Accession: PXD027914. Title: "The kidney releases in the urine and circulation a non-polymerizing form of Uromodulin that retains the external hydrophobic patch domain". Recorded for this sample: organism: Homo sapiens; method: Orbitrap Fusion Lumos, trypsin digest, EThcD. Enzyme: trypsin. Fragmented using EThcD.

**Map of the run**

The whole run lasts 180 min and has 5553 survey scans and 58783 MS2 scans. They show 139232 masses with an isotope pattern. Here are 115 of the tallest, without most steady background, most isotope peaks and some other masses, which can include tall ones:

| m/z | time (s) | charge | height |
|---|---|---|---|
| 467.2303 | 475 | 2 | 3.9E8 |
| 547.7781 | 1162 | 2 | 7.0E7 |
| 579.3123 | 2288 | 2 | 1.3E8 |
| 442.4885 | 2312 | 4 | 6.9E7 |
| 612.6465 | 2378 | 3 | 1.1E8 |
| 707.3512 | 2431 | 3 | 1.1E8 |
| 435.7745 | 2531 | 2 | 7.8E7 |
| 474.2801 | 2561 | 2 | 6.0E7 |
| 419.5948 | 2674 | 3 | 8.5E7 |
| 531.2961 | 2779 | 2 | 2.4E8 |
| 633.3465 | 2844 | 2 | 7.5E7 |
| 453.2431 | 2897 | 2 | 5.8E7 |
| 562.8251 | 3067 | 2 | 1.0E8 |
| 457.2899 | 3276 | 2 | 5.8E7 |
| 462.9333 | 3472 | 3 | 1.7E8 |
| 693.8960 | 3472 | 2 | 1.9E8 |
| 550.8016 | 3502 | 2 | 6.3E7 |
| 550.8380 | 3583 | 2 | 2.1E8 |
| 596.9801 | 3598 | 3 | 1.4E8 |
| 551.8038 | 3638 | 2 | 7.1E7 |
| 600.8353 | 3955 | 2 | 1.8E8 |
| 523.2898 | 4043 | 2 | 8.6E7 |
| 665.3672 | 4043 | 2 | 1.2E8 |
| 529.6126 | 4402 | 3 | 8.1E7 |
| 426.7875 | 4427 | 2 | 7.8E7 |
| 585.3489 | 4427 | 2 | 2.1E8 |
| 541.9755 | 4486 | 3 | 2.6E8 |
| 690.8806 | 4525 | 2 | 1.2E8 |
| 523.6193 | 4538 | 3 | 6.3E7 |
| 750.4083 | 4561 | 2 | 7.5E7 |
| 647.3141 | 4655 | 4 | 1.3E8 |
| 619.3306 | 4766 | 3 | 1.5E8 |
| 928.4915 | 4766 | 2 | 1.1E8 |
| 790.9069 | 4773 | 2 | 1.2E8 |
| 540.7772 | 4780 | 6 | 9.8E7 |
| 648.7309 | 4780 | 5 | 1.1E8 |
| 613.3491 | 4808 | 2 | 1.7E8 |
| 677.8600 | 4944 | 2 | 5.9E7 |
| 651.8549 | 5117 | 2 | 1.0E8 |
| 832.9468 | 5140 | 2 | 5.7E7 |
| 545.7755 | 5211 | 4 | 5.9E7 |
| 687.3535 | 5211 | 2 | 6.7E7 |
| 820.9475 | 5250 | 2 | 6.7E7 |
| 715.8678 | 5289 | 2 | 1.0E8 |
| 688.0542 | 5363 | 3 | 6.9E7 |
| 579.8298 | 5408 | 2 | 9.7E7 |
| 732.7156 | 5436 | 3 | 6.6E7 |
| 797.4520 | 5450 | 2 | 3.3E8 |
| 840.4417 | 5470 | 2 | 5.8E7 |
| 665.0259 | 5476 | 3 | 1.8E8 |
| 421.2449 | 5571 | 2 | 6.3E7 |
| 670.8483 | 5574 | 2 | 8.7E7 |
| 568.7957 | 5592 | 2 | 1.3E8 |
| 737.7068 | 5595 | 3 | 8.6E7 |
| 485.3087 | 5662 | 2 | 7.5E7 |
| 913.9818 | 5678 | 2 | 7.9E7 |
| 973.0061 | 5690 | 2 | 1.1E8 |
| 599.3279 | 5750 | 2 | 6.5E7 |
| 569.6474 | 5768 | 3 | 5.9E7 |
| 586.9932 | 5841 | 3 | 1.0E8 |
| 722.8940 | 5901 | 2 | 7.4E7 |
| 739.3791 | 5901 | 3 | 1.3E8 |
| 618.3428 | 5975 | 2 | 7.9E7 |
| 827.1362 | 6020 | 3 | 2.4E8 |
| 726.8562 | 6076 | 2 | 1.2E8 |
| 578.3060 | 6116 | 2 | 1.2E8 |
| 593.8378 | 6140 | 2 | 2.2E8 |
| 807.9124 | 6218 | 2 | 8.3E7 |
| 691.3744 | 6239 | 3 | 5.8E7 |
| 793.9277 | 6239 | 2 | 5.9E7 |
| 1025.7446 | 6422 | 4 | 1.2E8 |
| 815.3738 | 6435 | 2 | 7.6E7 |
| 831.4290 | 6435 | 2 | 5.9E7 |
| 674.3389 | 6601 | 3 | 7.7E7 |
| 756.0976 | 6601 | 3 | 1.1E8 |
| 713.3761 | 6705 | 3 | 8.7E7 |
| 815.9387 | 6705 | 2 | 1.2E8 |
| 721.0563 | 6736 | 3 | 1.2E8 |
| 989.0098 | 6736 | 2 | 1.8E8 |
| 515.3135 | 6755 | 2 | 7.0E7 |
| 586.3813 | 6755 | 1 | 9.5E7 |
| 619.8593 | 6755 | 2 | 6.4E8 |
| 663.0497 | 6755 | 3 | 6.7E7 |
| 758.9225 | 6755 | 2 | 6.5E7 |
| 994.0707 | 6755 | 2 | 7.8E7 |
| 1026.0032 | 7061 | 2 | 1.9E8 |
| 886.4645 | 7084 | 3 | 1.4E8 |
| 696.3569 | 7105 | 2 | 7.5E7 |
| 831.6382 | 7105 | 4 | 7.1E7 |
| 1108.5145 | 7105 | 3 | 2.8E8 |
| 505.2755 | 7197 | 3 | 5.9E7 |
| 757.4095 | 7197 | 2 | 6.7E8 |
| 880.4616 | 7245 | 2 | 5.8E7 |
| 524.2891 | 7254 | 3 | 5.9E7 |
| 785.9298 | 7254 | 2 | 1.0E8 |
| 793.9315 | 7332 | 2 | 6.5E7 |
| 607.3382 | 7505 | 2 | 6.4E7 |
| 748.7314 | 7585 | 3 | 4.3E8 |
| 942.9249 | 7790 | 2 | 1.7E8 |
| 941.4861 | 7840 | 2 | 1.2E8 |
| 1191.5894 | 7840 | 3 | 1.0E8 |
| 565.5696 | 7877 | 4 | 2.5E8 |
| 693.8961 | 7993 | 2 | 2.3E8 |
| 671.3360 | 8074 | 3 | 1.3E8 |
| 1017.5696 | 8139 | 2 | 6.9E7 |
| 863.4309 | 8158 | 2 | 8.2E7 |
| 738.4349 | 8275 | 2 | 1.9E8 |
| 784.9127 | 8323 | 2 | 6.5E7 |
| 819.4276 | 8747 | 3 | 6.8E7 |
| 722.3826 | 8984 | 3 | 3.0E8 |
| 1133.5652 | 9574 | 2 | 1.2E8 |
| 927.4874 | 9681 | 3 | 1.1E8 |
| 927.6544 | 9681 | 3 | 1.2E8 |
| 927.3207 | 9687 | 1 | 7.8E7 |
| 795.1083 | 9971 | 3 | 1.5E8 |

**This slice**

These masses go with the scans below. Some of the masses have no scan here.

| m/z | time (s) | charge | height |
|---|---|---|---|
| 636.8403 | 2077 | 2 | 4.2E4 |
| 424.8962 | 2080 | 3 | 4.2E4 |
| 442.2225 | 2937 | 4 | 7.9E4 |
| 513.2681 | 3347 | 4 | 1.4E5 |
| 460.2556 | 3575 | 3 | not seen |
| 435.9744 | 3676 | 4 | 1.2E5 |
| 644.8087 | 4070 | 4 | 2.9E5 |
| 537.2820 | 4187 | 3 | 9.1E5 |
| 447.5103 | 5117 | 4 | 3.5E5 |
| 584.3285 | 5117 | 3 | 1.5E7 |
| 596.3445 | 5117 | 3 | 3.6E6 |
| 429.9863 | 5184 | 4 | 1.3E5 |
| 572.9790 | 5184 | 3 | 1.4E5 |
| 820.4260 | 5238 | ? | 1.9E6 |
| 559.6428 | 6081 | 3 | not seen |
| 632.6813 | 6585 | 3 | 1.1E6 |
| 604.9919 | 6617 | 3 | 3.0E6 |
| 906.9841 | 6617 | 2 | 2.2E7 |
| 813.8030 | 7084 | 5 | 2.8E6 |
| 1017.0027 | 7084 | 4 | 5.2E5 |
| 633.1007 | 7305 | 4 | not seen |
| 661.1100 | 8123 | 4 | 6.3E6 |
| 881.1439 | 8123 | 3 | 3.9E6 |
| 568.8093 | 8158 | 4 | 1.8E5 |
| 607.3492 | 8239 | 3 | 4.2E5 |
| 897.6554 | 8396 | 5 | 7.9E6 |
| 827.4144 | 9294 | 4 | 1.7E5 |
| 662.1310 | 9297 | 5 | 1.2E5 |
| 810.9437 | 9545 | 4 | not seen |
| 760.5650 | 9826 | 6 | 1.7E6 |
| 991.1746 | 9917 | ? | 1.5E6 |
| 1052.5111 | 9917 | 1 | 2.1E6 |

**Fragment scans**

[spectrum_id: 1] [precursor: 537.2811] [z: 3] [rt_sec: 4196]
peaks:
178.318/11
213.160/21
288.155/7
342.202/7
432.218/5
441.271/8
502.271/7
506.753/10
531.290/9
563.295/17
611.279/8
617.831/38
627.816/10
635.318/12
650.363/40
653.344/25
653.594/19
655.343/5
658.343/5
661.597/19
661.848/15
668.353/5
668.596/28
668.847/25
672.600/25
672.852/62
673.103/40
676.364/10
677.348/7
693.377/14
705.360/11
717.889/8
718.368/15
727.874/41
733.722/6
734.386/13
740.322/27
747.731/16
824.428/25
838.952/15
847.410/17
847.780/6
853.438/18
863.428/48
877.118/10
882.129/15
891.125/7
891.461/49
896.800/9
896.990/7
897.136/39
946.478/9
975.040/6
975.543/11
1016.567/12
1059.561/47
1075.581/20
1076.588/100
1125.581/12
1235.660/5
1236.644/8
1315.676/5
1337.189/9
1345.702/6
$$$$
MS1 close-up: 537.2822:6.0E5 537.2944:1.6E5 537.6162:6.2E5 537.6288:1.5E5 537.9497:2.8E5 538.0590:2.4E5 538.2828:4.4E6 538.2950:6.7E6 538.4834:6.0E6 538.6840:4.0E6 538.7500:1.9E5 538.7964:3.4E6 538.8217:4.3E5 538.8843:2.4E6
Matched peaks: 705.36 -> y12(2+), 668.85 -> z11(2+), 718.37 -> b13(2+)
Peptide matches:
1) SIGPLQHLQMAQMR - 60%

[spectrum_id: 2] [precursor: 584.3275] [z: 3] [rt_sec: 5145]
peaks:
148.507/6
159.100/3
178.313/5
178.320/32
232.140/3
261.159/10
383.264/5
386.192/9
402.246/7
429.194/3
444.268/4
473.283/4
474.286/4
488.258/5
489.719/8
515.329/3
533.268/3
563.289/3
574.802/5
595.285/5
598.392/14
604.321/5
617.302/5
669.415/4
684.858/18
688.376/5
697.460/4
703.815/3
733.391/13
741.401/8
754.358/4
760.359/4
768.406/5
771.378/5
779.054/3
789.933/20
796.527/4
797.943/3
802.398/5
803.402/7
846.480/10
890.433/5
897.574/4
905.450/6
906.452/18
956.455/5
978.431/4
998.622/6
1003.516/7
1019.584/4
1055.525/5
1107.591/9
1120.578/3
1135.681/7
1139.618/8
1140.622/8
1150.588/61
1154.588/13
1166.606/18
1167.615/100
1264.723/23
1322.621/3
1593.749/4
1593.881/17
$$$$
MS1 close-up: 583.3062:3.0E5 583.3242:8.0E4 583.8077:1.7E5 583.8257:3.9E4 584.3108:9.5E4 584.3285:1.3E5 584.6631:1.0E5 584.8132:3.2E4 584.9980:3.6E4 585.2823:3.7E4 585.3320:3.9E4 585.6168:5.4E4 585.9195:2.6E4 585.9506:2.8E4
Matched peaks: 684.86 -> y12(2+), 741.40 -> y13(2+) +L, 797.94 -> y14(2+) +L, 159.10 -> z1 +R, 488.26 -> z4 +DIT, 617.30 -> z5 +E, 754.36 -> z6 +H, 956.46 -> z8 +TT, 1055.53 -> z9 +V, 1154.59 -> z10 +V, 733.39 -> z13(2+) +LPT, 789.93 -> z14(2+) +L, 383.26 -> b4, 598.39 -> c6, 697.46 -> c7 +V, 796.53 -> c8 +V, 897.57 -> c9 +T, 998.62 -> c10 +T, 1135.68 -> c11 +H, 1264.72 -> c12 +E, 1593.88 -> c15 +DIT
Peptide matches:
1) VGLLPTVVTTHEDITR - 99%

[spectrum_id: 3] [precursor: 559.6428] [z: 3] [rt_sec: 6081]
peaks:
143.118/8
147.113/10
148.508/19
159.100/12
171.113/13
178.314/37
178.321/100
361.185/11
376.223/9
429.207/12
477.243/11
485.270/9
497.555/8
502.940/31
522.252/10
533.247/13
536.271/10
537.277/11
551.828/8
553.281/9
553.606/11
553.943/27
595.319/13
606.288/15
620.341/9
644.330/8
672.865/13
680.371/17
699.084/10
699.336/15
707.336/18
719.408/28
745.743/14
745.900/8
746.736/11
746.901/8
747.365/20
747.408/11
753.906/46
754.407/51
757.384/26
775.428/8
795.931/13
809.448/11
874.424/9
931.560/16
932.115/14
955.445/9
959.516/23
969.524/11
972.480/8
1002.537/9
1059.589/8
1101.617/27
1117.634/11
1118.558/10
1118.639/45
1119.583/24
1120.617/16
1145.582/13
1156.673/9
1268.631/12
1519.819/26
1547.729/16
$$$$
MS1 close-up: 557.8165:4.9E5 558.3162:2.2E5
Matched peaks: 595.32 -> y10(2+), 680.37 -> y12(2+) +GL, 753.91 -> y13(2+) +F, 502.94 -> y13(3+), 159.10 -> z1 +R, 522.25 -> z4 +HPE, 747.37 -> z6 +QP, 959.52 -> z8 +LV, 745.90 -> z13(2+), 171.11 -> b2 +AV, 620.34 -> c6, 719.41 -> c7 +V, 931.56 -> c9 +LV, 1156.67 -> c11 +QP, 1519.82 -> c14 +HPE, 1059.59 -> z9+H, 143.12 -> a2, 754.41 -> y13(2+) 13C
Peptide matches:
1) AVFGLDVLVQPHPER - 95%

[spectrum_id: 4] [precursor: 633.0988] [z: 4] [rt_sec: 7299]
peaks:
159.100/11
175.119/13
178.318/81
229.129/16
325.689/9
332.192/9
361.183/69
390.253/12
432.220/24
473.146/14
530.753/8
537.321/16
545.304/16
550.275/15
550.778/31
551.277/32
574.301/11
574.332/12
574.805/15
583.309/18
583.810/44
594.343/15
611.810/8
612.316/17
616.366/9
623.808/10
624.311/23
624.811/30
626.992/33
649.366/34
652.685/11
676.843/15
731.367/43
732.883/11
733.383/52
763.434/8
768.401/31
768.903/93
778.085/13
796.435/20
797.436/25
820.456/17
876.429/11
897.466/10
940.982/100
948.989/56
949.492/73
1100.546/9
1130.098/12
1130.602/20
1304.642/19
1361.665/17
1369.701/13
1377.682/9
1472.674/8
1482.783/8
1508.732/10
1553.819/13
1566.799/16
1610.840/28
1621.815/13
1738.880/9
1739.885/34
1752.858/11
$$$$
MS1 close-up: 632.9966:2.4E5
Matched peaks: 175.12 -> y1 +R, 574.33 -> y5, 159.10 -> z1 +R, 1130.60 -> z10, 1130.10 -> c22(2+), 1738.88 -> b17-NH3
Peptide matches:
1) VVITGLGIVSC[Carbamidomethyl]LGNDKETVTANLR - 60%

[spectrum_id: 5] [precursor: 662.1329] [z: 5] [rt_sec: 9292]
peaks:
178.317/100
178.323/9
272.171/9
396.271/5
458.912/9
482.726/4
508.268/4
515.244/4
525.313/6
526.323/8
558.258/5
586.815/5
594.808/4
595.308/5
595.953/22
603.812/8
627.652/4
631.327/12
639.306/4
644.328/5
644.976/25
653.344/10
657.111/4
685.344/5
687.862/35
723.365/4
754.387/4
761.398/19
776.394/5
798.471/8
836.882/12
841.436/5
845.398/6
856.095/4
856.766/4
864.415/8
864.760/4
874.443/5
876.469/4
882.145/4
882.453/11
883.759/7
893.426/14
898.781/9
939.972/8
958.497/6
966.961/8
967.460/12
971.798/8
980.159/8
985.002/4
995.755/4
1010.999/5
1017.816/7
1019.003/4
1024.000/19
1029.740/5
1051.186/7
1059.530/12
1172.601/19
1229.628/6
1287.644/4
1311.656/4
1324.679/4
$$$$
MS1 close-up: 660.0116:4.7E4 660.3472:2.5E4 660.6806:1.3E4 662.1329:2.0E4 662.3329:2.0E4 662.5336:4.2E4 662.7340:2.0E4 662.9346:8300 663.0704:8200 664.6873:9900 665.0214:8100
Matched peaks: 272.17 -> y2 +PR, 603.81 -> y10(2+), 687.86 -> y12(2+) +PA, 458.91 -> y12(3+), 761.40 -> y13(2+) +F, 882.45 -> y15(2+) +EL, 939.97 -> y16(2+) +D, 1019.00 -> y18(2+) +SA, 482.73 -> z8(2+), 631.33 -> z11(2+) +AIL, 874.44 -> z15(2+), 1011.00 -> z18(2+) +SAD, 856.10 -> z23(3+), 515.24 -> b14(3+), 836.88 -> b15(2+) +E, 558.26 -> b15(3+), 893.43 -> b16(2+) +L, 595.95 -> b16(3+), 966.96 -> b17(2+) +F, 644.98 -> b17(3+), 776.39 -> b21(3+), 396.27 -> c3 +KLH, 525.31 -> c4 +E, 685.34 -> c5 +C[Carbamidomethyl], 841.44 -> c7 +GV, 1059.53 -> c9 +AF, 586.82 -> c10(2+) +L, 1287.64 -> c11 +D, 644.33 -> c11(2+), 723.37 -> c13(2+) +SA, 845.40 -> c15(2+) +DE, 1024.00 -> c18(2+) +LFP, 1172.60 -> c21(2+) +AIL, 1229.63 -> c22(2+) +N, 594.81 -> y10-H2O(2+), 595.31 -> y10-NH3(2+), 1311.66 -> y24-NH3(2+), 967.46 -> b17(2+) 13C
Peptide matches:
1) KLHEC[Carbamidomethyl]GVAFLDSADELFPAILNYMGKDPR - 99%

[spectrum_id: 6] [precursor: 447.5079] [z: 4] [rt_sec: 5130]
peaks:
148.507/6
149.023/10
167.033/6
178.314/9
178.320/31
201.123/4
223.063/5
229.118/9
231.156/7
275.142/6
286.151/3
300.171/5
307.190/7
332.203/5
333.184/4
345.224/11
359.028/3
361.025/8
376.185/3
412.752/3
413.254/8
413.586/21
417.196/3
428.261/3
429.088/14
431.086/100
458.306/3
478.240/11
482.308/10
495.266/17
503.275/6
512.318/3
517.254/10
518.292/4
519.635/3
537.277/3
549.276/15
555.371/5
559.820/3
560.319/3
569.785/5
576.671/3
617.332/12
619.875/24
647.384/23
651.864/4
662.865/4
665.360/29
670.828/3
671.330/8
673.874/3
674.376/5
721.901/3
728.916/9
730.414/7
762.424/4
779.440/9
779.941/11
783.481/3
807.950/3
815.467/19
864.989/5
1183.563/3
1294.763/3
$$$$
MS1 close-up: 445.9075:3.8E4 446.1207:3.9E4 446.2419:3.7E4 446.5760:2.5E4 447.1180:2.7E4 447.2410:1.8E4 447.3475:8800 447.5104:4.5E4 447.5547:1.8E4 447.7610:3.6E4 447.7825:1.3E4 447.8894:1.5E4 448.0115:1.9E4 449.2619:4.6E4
Matched peaks: 345.22 -> y3 +LGR, 458.31 -> y4 +I, 619.88 -> y11(2+), 413.59 -> y11(3+), 555.37 -> z5, 783.48 -> z7 +LD, 647.38 -> z12(2+), 728.92 -> z13(2+) +Y, 779.44 -> z14(2+) +T, 807.95 -> z15(2+) +G, 478.24 -> b4, 549.28 -> b5 +A, 275.14 -> b5(2+), 665.36 -> b12(2+), 721.90 -> b13(2+) +I, 231.16 -> c2 +RG, 332.20 -> c3 +T, 495.27 -> c4 +Y, 762.42 -> c7 +APV, 503.28 -> c9(2+) +DK, 559.82 -> c10(2+) +L, 617.33 -> c11(2+) +D, 673.87 -> c12(2+) +L, 730.41 -> c13(2+) +I, 815.47 -> c15(2+) +LG, 1294.76 -> z12+H, 201.12 -> int LD-CO, 229.12 -> int LD, 560.32 -> c10(2+) 13C, 674.38 -> c12(2+) 13C, 779.94 -> z14(2+) 13C
Peptide matches:
1) RGTYAPVDKLDLILGR - 90%

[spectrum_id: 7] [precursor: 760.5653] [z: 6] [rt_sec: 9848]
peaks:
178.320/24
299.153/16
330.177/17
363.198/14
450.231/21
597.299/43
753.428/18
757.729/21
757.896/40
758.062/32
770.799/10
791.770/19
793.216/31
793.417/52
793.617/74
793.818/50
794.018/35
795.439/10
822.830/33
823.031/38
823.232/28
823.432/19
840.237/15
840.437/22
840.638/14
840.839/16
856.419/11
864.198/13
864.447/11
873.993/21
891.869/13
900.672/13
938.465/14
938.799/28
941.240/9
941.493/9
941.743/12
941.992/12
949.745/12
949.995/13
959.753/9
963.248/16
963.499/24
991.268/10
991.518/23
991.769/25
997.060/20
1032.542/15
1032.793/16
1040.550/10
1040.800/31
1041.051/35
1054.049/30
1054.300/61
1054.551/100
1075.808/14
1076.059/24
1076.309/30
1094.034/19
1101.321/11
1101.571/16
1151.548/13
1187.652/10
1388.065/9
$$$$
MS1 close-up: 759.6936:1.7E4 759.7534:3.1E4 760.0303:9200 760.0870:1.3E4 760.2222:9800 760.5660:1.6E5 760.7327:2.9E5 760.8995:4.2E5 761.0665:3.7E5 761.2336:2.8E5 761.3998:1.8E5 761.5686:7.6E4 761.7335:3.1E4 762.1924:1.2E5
Matched peaks: none made
Peptide matches: no reliable match

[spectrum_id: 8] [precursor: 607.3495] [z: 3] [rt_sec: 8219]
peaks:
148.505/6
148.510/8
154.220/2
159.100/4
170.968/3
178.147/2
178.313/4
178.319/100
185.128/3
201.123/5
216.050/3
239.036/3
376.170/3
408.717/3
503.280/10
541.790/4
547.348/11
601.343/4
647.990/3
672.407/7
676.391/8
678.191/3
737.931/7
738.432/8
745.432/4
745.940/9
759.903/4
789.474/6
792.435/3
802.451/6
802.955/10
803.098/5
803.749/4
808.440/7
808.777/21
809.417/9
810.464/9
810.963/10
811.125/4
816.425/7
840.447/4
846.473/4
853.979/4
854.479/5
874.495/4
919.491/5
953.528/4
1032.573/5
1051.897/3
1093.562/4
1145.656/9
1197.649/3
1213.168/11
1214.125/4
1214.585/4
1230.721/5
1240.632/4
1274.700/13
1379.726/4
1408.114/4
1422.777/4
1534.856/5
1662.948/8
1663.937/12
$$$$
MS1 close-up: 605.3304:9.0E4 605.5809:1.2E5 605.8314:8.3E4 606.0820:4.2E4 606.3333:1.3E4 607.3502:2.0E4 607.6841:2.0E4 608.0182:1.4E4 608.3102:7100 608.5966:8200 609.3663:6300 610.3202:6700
Matched peaks: 672.41 -> y11(2+), 745.94 -> y12(2+) +F, 810.46 -> y13(2+) +E, 853.98 -> y14(2+) +S, 159.10 -> z1 +R, 547.35 -> z4 +FLK, 676.39 -> z5 +E, 789.47 -> z6 +L, 737.93 -> z12(2+), 802.45 -> z13(2+) +E, 201.12 -> b2 +IS, 919.49 -> c8, 1032.57 -> c9 +L, 1145.66 -> c10 +L, 1274.70 -> c11 +E, 1534.86 -> c13 +FL, 1662.95 -> c14 +K, 601.34 -> p-H2O(3+), 738.43 -> z12(2+) 13C, 802.96 -> z13(2+) 13C, 810.96 -> y13(2+) 13C, 854.48 -> y14(2+) 13C, 1663.94 -> c14 13C
Peptide matches:
1) ISEFVTPQLLEFLKR - 99%

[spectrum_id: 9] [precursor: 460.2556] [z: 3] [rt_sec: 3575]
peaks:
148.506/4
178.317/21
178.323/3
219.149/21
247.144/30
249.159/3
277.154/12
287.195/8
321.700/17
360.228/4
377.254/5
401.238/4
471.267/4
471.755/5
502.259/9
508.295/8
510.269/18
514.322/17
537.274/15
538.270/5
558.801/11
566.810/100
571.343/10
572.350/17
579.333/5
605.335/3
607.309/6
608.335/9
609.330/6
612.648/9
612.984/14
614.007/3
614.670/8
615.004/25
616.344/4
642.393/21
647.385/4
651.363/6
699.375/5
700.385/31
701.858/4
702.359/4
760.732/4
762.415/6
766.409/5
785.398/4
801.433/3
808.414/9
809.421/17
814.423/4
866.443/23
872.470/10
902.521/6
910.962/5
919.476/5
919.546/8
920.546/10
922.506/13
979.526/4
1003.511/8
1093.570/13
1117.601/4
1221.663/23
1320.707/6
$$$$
Matched peaks: 510.27 -> y9(2+), 566.81 -> y10(2+) +L, 616.34 -> y11(2+) +V, 287.20 -> z2 +KR, 401.24 -> z3 +N, 514.32 -> z4 +L, 571.34 -> z5 +G, 700.39 -> z6 +E, 801.43 -> z7 +T, 872.47 -> z8 +A, 1003.51 -> z9 +M, 502.26 -> z9(2+), 558.80 -> z10(2+) +L, 608.34 -> z11(2+) +V, 247.14 -> b2 +FV, 360.23 -> b3 +L, 377.25 -> c3 +FVL, 508.30 -> c4 +M, 579.33 -> c5 +A, 809.42 -> c7 +TE, 866.44 -> c8 +G, 979.53 -> c9 +L, 1093.57 -> c10 +N, 1221.66 -> c11 +K, 699.38 -> y6-NH3, 572.35 -> z5+H, 1117.60 -> z10+H, 808.41 -> c7-H, 219.15 -> a2
Peptide matches:
1) FVLMATEGLNKR - 99%

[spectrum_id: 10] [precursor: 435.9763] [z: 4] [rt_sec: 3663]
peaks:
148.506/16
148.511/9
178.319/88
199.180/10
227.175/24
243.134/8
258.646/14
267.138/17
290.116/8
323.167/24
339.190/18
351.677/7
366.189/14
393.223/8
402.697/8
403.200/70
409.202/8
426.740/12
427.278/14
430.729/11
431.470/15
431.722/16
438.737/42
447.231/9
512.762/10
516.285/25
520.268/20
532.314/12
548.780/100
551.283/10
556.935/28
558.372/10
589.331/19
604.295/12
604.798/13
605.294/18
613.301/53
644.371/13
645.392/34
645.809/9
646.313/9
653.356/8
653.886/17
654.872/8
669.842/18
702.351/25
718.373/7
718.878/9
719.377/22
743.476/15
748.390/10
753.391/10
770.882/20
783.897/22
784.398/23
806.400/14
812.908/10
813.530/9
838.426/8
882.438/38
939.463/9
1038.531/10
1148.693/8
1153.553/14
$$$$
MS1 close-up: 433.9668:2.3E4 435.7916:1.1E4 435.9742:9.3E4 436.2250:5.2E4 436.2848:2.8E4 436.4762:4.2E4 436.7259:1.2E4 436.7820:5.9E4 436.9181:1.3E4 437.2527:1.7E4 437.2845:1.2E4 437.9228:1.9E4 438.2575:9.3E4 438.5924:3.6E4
Matched peaks: 438.74 -> y8(2+), 520.27 -> y9(2+) +Y, 548.78 -> y10(2+) +G, 366.19 -> y10(3+), 613.30 -> y11(2+) +E, 409.20 -> y11(3+), 669.84 -> y12(2+) +L, 339.19 -> z3 +HAK, 589.33 -> z5 +HL, 430.73 -> z8(2+) +GVD, 605.29 -> z11(2+) +EGY, 718.37 -> z13(2+) +IL, 783.90 -> z14(2+) +M, 290.12 -> b3 +TGM, 403.20 -> b4 +I, 516.29 -> b5 +L, 702.35 -> b7 +EG, 719.38 -> c7, 882.44 -> c8 +Y, 939.46 -> c9 +G, 1038.53 -> c10 +V, 1153.55 -> c11 +D, 645.81 -> c12(2+) +H, 770.88 -> c14(2+) +LH, 806.40 -> c15(2+) +A, 604.30 -> y11-H2O(2+), 431.47 -> p-H2O(4+), 431.72 -> p-NH3(4+), 199.18 -> int IL-CO, 227.18 -> int IL, 243.13 -> int LE, 604.80 -> y11-H2O(2+) 13C, 646.31 -> c12(2+) 13C, 718.88 -> z13(2+) 13C, 784.40 -> z14(2+) 13C
Peptide matches:
1) TGMILEGYGVDHLHAK - 99%

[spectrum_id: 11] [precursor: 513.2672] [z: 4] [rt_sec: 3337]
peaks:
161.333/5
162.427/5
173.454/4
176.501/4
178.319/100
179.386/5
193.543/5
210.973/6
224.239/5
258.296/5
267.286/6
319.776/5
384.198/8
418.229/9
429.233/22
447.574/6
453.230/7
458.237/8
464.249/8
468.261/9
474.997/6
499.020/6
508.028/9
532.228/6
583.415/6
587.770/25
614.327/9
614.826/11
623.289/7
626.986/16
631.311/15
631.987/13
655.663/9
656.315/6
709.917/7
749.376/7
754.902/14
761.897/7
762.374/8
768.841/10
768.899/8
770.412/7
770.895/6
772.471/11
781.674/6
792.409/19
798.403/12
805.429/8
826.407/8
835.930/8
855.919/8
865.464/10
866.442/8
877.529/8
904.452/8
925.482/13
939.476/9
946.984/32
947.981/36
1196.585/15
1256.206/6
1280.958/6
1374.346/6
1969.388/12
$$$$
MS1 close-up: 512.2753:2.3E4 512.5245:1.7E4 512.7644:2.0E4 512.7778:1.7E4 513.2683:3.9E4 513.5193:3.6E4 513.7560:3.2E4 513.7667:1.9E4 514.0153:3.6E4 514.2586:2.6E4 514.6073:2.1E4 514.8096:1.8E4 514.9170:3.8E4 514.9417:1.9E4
Matched peaks: 458.24 -> y4, 631.99 -> y17(3+), 587.77 -> z11(2+), 623.29 -> z12(2+) +A, 792.41 -> z15(2+) +KPI, 939.48 -> z17(2+) +FF, 468.26 -> c4, 877.53 -> c8, 754.90 -> c14(2+), 805.43 -> c15(2+) +T, 946.98 -> c18(2+) +GPE
Peptide matches:
1) VGFFKPIAQPHPGDTGPER - 90%

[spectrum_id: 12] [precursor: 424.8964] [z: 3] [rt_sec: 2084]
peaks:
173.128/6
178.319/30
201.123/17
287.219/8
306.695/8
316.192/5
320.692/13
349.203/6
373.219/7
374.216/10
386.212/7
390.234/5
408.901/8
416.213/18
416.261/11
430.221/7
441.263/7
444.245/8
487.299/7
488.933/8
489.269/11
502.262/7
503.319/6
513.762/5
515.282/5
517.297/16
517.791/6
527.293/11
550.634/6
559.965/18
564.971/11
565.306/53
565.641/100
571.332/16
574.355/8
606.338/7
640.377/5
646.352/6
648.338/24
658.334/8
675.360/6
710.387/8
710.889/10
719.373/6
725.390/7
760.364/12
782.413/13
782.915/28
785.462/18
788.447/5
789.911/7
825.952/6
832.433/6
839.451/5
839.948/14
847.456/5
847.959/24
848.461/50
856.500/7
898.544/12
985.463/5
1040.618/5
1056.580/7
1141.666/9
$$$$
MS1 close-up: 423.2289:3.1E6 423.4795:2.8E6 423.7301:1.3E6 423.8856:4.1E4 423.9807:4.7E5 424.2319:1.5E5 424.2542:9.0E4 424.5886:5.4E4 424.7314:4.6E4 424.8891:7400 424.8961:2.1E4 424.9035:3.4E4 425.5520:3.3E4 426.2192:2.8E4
Matched peaks: 373.22 -> y3 +PTR, 502.26 -> y4 +E, 658.33 -> b5, 386.21 -> b6(2+) +L, 287.22 -> c2 +RL, 416.26 -> c3 +E, 675.36 -> c5 +C[Carbamidomethyl]V, 788.45 -> c6 +L
Peptide matches:
1) RLEC[Carbamidomethyl]VLEPTR - 90%
Likely co-fragmented peptide: LREQIGALAATK (3+, m/z 424.25): 390.23 -> y4, 503.32 -> y5, 527.29 -> b4, 574.36 -> y6, 640.38 -> b5

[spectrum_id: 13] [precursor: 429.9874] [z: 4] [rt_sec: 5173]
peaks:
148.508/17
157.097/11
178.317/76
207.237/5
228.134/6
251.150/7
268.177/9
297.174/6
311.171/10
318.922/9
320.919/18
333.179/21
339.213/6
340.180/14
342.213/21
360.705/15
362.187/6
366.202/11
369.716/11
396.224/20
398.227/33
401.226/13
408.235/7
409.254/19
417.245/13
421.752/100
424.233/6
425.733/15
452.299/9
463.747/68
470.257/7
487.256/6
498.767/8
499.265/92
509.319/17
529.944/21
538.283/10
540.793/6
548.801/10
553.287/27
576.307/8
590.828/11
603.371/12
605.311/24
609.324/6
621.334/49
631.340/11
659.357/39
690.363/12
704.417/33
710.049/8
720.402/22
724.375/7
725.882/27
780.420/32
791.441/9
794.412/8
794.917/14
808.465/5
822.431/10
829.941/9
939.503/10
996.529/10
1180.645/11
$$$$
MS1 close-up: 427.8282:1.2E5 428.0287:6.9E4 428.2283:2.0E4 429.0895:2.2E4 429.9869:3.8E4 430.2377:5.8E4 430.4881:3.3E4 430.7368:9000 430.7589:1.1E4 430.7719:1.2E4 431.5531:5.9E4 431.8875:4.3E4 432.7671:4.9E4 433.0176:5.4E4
Matched peaks: 417.25 -> y3 +EIR, 369.72 -> y6(2+) +LAH, 398.23 -> y7(2+) +G, 463.75 -> y8(2+) +M, 499.27 -> y9(2+) +A, 333.18 -> y9(3+), 548.80 -> y10(2+) +V, 366.20 -> y10(3+), 401.23 -> z3 +EIR, 538.28 -> z4 +H, 609.32 -> z5 +A, 540.79 -> z10(2+), 605.31 -> z11(2+) +E, 690.36 -> z13(2+) +LG, 725.88 -> z14(2+) +A, 794.41 -> z15(2+) +H, 529.94 -> z15(3+), 251.15 -> b2 +LH, 621.33 -> b6, 311.17 -> b6(2+), 720.40 -> b7 +V, 360.71 -> b7(2+), 791.44 -> b8 +A, 396.22 -> b8(2+), 268.18 -> c2 +LH, 339.21 -> c3 +A, 452.30 -> c4 +L, 509.32 -> c5 +G, 808.47 -> c8 +EVA, 939.50 -> c9 +M, 470.26 -> c9(2+), 996.53 -> c10 +G, 498.77 -> c10(2+), 1180.65 -> c12 +LA, 590.83 -> c12(2+), 659.36 -> c13(2+) +H, 780.42 -> c15(2+) +EI, 425.73 -> p-NH3(4+), 794.92 -> z15(2+) 13C
Peptide matches:
1) LHALGEVAMGLAHEIR - 99%

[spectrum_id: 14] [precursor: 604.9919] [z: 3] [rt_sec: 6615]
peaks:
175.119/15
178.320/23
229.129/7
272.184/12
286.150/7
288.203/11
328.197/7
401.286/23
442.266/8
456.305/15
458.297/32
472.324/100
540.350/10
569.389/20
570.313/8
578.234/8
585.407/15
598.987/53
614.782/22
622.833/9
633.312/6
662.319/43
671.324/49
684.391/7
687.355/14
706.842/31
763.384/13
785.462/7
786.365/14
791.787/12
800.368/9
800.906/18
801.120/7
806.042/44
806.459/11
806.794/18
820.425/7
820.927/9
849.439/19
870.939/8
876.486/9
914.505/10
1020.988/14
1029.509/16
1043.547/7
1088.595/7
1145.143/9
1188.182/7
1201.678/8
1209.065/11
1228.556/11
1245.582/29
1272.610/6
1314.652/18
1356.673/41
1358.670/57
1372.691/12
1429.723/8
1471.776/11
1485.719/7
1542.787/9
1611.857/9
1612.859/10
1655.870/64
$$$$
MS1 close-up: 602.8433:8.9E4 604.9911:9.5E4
Matched peaks: 175.12 -> y1 +R, 288.20 -> y2 +L, 401.29 -> y3 +I, 472.32 -> y4 +A, 585.41 -> y5 +I, 1372.69 -> y12, 800.91 -> y14(2+) +VE, 272.18 -> z2 +LR, 456.31 -> z4 +AI, 569.39 -> z5 +I, 785.46 -> z7 +DT, 914.51 -> z8 +E, 1043.55 -> z9 +E, 1356.67 -> z12 +EPS, 1485.72 -> z13 +E, 849.44 -> z15(2+) +LV, 570.31 -> b5, 1228.56 -> b11, 458.30 -> c4, 684.39 -> c6 +EP, 1029.51 -> c9 +SEE, 1245.58 -> c11 +DT, 1358.67 -> c12 +I, 1542.79 -> c14 +AI, 1655.87 -> c15 +L, 598.99 -> p-H2O(3+)
Peptide matches:
1) VLVEEPSEEDTIAILR - 99%

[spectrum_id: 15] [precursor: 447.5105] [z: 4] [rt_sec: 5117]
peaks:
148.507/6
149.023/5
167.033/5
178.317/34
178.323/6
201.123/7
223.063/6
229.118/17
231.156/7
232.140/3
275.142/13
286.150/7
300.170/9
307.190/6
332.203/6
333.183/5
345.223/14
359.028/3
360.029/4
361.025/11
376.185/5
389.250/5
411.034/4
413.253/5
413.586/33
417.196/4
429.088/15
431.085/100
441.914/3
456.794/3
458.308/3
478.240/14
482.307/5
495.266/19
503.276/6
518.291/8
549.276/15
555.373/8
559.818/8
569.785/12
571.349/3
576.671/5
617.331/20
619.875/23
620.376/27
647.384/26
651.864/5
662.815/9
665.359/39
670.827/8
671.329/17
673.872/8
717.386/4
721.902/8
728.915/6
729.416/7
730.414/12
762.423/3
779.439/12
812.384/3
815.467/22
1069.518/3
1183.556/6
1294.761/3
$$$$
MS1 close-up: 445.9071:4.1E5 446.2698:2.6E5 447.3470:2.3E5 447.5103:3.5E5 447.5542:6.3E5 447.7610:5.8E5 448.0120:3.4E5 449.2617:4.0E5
The same precursor as scan 6 and at about the same time. Recurring here: scan 6's y3, y4, y11(2+), y11(3+), z5, z12(2+), z13(2+) and z14(2+).
Matched peaks: 232.14 -> y2 +GR, 345.22 -> y3 +L, 458.31 -> y4 +I, 571.35 -> y10(2+), 619.88 -> y11(2+) +P, 413.59 -> y11(3+), 555.37 -> z5, 647.38 -> z12(2+), 728.92 -> z13(2+) +Y, 779.44 -> z14(2+) +T, 478.24 -> b4, 549.28 -> b5 +A, 275.14 -> b5(2+), 665.36 -> b12(2+), 721.90 -> b13(2+) +I, 231.16 -> c2 +RG, 332.20 -> c3 +T, 495.27 -> c4 +Y, 762.42 -> c7 +APV, 503.28 -> c9(2+) +DK, 559.82 -> c10(2+) +L, 617.33 -> c11(2+) +D, 673.87 -> c12(2+) +L, 730.41 -> c13(2+) +I, 815.47 -> c15(2+) +LG, 1294.76 -> z12+H, 201.12 -> int LD-CO, 229.12 -> int LD, 620.38 -> y11(2+) 13C, 729.42 -> z13(2+) 13C
Peptide matches:
1) RGTYAPVDKLDLILGR - 99%

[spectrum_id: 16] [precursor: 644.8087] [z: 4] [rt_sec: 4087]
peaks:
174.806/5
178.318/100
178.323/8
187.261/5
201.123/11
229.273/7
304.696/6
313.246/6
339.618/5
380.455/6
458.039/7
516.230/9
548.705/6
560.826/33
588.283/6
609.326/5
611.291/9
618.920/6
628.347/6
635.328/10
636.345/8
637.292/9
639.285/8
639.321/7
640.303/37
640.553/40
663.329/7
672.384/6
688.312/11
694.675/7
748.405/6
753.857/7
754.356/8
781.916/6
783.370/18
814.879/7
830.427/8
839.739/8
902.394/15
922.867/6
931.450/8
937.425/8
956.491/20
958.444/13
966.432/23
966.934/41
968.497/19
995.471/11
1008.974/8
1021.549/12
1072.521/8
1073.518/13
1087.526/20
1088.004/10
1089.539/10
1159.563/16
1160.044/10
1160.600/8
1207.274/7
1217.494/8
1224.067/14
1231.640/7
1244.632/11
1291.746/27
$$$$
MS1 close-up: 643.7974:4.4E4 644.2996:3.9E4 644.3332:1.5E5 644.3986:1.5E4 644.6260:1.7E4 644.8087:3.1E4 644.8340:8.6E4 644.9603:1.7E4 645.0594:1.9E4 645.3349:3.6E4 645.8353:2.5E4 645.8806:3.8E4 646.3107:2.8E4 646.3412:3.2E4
Matched peaks: 753.86 -> y13(2+), 783.37 -> y22(3+), 588.28 -> z5, 663.33 -> c7, 1087.53 -> c11, 995.47 -> c19(2+), 1073.52 -> c20(2+) +R, 754.36 -> c21(3+) +D, 1224.07 -> c23(2+) +GE, 201.12 -> a2, 640.30 -> p-H2O(4+), 640.55 -> p-NH3(4+)
Peptide matches:
1) IDTGASTSSLHATDIEPFERDGEK - 70%

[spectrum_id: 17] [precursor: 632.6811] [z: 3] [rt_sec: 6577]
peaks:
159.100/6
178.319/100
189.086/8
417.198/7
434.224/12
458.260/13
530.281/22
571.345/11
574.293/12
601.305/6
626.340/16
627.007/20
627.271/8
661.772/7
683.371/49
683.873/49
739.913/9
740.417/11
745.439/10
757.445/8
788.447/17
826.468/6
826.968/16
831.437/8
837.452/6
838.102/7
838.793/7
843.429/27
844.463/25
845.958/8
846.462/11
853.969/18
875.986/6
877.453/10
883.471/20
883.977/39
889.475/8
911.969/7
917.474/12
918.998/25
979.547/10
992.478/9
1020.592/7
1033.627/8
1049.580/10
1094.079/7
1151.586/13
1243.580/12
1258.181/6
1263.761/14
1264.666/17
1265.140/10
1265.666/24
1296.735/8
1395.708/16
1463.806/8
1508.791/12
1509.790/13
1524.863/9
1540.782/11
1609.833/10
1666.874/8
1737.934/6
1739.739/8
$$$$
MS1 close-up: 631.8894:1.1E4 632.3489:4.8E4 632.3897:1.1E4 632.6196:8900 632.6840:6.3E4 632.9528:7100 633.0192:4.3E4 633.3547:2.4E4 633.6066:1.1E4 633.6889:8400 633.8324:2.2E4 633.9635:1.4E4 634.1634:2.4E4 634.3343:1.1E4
Matched peaks: 683.37 -> y12(2+), 739.91 -> y13(2+) +I, 853.97 -> y15(2+) +DL, 745.44 -> z7, 979.55 -> z9 +HP, 788.45 -> z14(2+), 845.96 -> z15(2+) +D, 889.48 -> z16(2+) +S, 189.09 -> b2 +TS, 417.20 -> b4 +DL, 530.28 -> b5 +I, 740.42 -> b7 +PL, 434.22 -> c4, 757.45 -> c7 +IPL, 917.47 -> c8 +C[Carbamidomethyl], 1151.59 -> c10 +HP, 1264.67 -> c11 +L, 1395.71 -> c12 +M, 1508.79 -> c13 +L, 1609.83 -> c14 +T, 1666.87 -> c15 +G, 883.47 -> c16(2+) +V, 1463.81 -> z13+H, 626.34 -> p-H2O(3+), 683.87 -> y12(2+) 13C, 846.46 -> z15(2+) 13C, 883.98 -> c16(2+) 13C, 1265.67 -> c11 13C, 1509.79 -> c13 13C
Peptide matches:
1) TSDLIPLC[Carbamidomethyl]HPLMLTGVK via the M+1 peak - 90%

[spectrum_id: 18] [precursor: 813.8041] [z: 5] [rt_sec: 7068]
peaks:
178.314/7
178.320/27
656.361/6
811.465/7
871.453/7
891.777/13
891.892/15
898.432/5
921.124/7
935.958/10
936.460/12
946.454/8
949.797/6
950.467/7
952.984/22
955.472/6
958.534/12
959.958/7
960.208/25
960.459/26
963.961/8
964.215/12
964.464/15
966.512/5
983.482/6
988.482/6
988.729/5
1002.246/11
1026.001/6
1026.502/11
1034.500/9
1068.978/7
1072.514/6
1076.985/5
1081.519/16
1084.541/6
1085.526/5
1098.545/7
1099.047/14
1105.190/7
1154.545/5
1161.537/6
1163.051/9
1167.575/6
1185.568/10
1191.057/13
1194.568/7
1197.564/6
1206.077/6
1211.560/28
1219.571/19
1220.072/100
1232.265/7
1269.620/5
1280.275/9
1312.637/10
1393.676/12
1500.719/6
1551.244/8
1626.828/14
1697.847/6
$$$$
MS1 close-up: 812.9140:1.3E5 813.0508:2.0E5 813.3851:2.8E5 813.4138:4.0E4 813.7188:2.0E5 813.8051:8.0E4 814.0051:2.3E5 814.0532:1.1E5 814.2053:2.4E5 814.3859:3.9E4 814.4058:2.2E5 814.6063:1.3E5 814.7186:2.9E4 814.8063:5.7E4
Matched peaks: 966.51 -> z8, 871.45 -> z15(2+), 952.98 -> z16(2+) +Y, 1098.55 -> z18(2+) +YQ, 891.78 -> z22(3+), 949.80 -> z24(3+) +SS, 983.48 -> z25(3+) +T, 1154.55 -> b20(2+), 811.47 -> c8, 958.53 -> c9 +F, 1393.68 -> c13, 935.96 -> c17(2+), 1081.52 -> c19(2+) +YQ, 1163.05 -> c20(2+) +Y, 1269.62 -> c33(3+), 1312.64 -> c34(3+) +E, 1185.57 -> b11-NH3, 936.46 -> c17(2+) 13C, 1099.05 -> z18(2+) 13C
Peptide matches:
1) VIAPDQIGFC[Carbamidomethyl]TSSKPDHYQYSFQQLATNTHQLLEK - 90%

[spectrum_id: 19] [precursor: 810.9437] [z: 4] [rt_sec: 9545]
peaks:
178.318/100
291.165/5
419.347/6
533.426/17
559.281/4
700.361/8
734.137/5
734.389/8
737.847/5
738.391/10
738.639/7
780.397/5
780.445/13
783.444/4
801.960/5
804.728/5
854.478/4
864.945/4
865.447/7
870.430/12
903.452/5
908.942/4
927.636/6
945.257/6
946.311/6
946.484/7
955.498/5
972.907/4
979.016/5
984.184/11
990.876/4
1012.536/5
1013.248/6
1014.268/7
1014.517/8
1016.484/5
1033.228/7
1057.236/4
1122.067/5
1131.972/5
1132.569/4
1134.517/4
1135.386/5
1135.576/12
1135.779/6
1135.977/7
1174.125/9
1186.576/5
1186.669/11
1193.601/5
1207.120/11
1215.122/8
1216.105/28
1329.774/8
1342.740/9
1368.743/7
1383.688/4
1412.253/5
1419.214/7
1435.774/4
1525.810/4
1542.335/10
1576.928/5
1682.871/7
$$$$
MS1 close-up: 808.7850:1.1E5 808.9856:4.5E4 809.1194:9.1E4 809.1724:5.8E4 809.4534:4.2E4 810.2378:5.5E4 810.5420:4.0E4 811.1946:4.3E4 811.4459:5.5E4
Matched peaks: 1057.24 -> y28(3+), 780.45 -> z13(2+), 1186.67 -> z20(2+), 559.28 -> c6, 870.43 -> c9 +DVP, 1682.87 -> c16, 1174.13 -> c22(2+), 1368.74 -> c25(2+) +YLI, 1412.25 -> c26(2+) +S, 1542.34 -> c28(2+) +LF
Peptide matches:
1) AGQVDADVPRPLEGIFRPSVQPYLISLFR - 90%

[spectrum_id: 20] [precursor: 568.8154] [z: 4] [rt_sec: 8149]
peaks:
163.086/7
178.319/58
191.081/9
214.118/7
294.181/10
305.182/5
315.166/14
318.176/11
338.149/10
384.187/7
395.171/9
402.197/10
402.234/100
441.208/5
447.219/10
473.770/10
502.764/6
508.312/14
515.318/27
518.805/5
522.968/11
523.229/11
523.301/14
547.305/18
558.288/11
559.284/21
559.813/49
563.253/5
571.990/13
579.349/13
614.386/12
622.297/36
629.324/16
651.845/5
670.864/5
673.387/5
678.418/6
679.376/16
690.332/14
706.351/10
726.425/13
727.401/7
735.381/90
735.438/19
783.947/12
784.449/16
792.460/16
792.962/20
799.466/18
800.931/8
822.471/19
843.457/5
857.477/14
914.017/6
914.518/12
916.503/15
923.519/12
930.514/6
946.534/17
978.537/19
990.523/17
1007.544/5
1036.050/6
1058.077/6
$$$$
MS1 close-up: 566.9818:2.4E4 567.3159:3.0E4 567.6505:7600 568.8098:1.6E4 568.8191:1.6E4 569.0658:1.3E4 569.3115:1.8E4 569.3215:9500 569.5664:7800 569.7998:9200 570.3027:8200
Matched peaks: 559.28 -> y5, 706.35 -> y6 +F, 690.33 -> z6, 800.93 -> z14(2+), 914.02 -> z16(2+) +LL, 978.54 -> z17(2+) +E, 1036.05 -> z18(2+) +D, 784.45 -> b7, 670.86 -> b12(2+), 727.40 -> b13(2+) +L, 783.95 -> b14(2+) +I, 522.97 -> b14(3+), 857.48 -> b15(2+) +F, 571.99 -> b15(3+), 318.18 -> c3 +KGD, 447.22 -> c4 +E, 673.39 -> c6 +LL, 916.50 -> c8 +KD, 679.38 -> c12(2+), 792.46 -> c14(2+) +LI, 914.52 -> c16(2+) +FP, 1007.54 -> c18(2+) +EG, 1058.08 -> c19(2+) +T, 990.52 -> b18-NH3(2+), 523.30 -> b14(3+) 13C, 792.96 -> c14(2+) 13C
Peptide matches:
1) KGDELLKDGVWVLIFPEGTR - 99%

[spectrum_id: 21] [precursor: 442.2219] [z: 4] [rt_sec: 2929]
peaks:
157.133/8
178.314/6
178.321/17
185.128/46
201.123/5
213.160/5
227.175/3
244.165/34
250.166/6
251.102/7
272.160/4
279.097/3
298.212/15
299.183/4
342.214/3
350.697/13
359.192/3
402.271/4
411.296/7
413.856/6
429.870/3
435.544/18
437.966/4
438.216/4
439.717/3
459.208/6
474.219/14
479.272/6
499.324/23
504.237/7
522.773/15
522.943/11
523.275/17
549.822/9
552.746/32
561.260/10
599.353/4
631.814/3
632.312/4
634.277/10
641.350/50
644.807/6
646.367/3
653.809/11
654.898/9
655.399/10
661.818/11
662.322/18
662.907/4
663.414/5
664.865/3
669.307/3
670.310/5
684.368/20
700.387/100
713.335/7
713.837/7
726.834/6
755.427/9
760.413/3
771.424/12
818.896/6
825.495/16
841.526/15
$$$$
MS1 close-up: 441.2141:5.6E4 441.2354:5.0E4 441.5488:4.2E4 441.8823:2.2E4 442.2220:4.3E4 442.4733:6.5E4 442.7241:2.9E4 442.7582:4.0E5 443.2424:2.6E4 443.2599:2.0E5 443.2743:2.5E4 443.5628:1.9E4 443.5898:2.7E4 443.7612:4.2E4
Matched peaks: 402.27 -> y4, 499.32 -> y5 +P, 250.17 -> y5(2+), 435.54 -> y11(3+), 646.37 -> z6, 760.41 -> z7 +N, 644.81 -> z11(2+), 713.34 -> z12(2+) +H, 552.75 -> b10(2+), 634.28 -> b11(2+) +Y, 342.21 -> c4, 479.27 -> c5 +H, 439.72 -> c8(2+) +HFD, 504.24 -> c9(2+) +E, 561.26 -> c10(2+) +N, 726.83 -> c13(2+) +YPA, 818.90 -> c15(2+) +LA, 201.12 -> y2-NH3, 437.97 -> p-NH3(4+), 438.22 -> p-NH3(4+) 13C, 713.84 -> z12(2+) 13C
Peptide matches:
1) LPGGHHFDENYPALAK - 99%

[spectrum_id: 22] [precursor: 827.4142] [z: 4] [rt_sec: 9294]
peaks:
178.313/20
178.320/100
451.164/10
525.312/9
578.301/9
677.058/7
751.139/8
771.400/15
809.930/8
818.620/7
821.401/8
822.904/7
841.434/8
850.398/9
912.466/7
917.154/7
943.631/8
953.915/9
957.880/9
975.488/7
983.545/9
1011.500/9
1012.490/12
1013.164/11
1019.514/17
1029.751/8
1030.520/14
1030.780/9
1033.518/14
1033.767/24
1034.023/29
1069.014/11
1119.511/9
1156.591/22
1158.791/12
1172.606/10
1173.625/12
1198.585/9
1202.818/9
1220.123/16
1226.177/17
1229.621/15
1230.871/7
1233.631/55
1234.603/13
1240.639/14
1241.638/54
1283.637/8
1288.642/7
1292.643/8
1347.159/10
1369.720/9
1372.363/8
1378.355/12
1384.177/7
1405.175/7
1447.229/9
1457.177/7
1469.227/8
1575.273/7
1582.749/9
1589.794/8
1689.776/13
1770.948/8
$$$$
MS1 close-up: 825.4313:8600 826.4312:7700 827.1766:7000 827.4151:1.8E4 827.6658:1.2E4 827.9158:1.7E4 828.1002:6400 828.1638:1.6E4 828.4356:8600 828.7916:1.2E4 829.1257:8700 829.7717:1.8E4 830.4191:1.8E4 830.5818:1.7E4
Same neutral mass as scan 5, in a different charge state and at about the same time. Recurring here: that scan's c4, c7 and c22(2+).
Matched peaks: 975.49 -> y17(2+), 850.40 -> z7, 809.93 -> z14(2+), 1198.59 -> z21(2+), 1283.64 -> z23(2+) +VA, 578.30 -> b10(2+), 1012.49 -> b27(3+), 525.31 -> c4, 841.43 -> c7 +C[Carbamidomethyl]GV, 912.47 -> c8 +A, 1172.61 -> c10 +FL, 1689.78 -> c15, 1229.62 -> c22(2+), 1405.18 -> c25(2+) +YMG, 1469.23 -> c26(2+) +K, 1575.27 -> c28(2+) +DP, 822.90 -> p-H2O(4+)
Peptide matches:
1) KLHEC[Carbamidomethyl]GVAFLDSADELFPAILNYMGKDPR - 90%

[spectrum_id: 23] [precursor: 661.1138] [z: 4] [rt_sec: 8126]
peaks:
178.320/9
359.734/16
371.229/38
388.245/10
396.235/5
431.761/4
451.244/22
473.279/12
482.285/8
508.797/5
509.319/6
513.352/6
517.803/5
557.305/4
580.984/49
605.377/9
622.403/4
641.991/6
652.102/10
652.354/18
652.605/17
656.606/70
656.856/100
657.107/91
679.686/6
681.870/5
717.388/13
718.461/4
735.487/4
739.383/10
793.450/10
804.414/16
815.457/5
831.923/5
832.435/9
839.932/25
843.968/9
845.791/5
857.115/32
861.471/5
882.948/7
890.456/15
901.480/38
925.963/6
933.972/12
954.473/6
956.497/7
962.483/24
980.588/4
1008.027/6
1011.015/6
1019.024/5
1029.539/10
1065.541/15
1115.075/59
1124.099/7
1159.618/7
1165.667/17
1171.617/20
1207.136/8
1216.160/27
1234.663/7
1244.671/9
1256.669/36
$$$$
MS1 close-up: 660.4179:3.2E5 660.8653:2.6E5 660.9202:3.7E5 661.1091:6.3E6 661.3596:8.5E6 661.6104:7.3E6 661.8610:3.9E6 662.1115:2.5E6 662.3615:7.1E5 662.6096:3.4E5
Matched peaks: 901.48 -> y8, 451.24 -> y8(2+), 1029.54 -> y10 +GA, 839.93 -> y16(2+), 890.46 -> y17(2+) +T, 933.97 -> y18(2+) +S, 962.48 -> y19(2+) +G, 641.99 -> y19(3+), 1019.02 -> y20(2+) +L, 679.69 -> y20(3+), 513.35 -> z5, 956.50 -> z9, 739.38 -> z14(2+), 831.92 -> z16(2+) +AN, 925.96 -> z18(2+) +ST, 954.47 -> z19(2+) +G, 1011.02 -> z20(2+) +L, 1124.10 -> z22(2+) +LL, 1159.62 -> z23(2+) +A, 1216.16 -> z24(2+) +L, 1244.67 -> z25(2+) +G, 605.38 -> b6, 718.46 -> b7 +L, 359.73 -> b7(2+), 388.25 -> b8(2+) +G, 431.76 -> b9(2+) +S, 482.29 -> b10(2+) +T, 517.80 -> b11(2+) +A, 681.87 -> b14(2+) +NDV, 557.31 -> b17(3+) +LHG, 580.98 -> b18(3+) +A, 832.44 -> b25(3+), 396.24 -> c4, 509.32 -> c5 +L, 622.40 -> c6 +L, 735.49 -> c7 +L, 980.59 -> c10 +GST, 1165.67 -> c12 +AN, 815.46 -> c16(2+), 843.97 -> c17(2+) +G, 1008.03 -> c20(2+) +APC[Carbamidomethyl], 1065.54 -> c21(2+) +D, 1115.08 -> c22(2+) +V, 1171.62 -> c23(2+) +L, 1207.14 -> c24(2+) +A, 1256.67 -> c25(2+) +V, 473.28 -> b10-H2O(2+), 508.80 -> b11-H2O(2+), 656.61 -> p-H2O(4+), 656.86 -> p-NH3(4+), 371.23 -> int LLGS, 657.11 -> p-NH3(4+) 13C
Peptide matches:
1) HGLALLLGSTANDVLHGAPC[Carbamidomethyl]DVLAVK - 90%

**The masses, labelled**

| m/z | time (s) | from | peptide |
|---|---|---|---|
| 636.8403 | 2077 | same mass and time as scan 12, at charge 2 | RLEC[Carbamidomethyl]VLEPTR |
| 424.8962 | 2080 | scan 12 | RLEC[Carbamidomethyl]VLEPTR |
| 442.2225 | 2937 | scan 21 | LPGGHHFDENYPALAK |
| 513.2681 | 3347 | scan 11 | VGFFKPIAQPHPGDTGPER |
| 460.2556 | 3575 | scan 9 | FVLMATEGLNKR |
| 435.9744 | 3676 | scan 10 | TGMILEGYGVDHLHAK |
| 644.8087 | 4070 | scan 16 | IDTGASTSSLHATDIEPFERDGEK (uncertain) |
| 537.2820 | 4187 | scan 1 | SIGPLQHLQMAQMR (uncertain) |
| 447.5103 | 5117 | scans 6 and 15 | RGTYAPVDKLDLILGR |
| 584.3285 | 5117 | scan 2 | VGLLPTVVTTHEDITR |
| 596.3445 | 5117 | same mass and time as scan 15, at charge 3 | RGTYAPVDKLDLILGR |
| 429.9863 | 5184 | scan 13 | LHALGEVAMGLAHEIR |
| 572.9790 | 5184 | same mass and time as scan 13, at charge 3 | LHALGEVAMGLAHEIR |
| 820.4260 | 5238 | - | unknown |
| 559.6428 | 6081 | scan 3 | AVFGLDVLVQPHPER |
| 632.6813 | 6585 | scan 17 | TSDLIPLC[Carbamidomethyl]HPLMLTGVK via the M+1 peak |
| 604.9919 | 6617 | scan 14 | VLVEEPSEEDTIAILR |
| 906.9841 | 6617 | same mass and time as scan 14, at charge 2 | VLVEEPSEEDTIAILR |
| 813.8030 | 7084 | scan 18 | VIAPDQIGFC[Carbamidomethyl]TSSKPDHYQYSFQQLATNTHQLLEK |
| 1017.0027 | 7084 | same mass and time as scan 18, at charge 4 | VIAPDQIGFC[Carbamidomethyl]TSSKPDHYQYSFQQLATNTHQLLEK |
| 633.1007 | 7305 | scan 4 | VVITGLGIVSC[Carbamidomethyl]LGNDKETVTANLR (uncertain) |
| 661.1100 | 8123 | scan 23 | HGLALLLGSTANDVLHGAPC[Carbamidomethyl]DVLAVK |
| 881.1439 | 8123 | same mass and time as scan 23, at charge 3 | HGLALLLGSTANDVLHGAPC[Carbamidomethyl]DVLAVK |
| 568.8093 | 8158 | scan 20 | KGDELLKDGVWVLIFPEGTR |
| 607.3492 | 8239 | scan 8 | ISEFVTPQLLEFLKR |
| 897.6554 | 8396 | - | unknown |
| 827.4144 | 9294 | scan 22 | KLHEC[Carbamidomethyl]GVAFLDSADELFPAILNYMGKDPR |
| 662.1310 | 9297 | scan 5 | KLHEC[Carbamidomethyl]GVAFLDSADELFPAILNYMGKDPR |
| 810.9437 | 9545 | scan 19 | AGQVDADVPRPLEGIFRPSVQPYLISLFR |
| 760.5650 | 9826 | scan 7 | unknown |
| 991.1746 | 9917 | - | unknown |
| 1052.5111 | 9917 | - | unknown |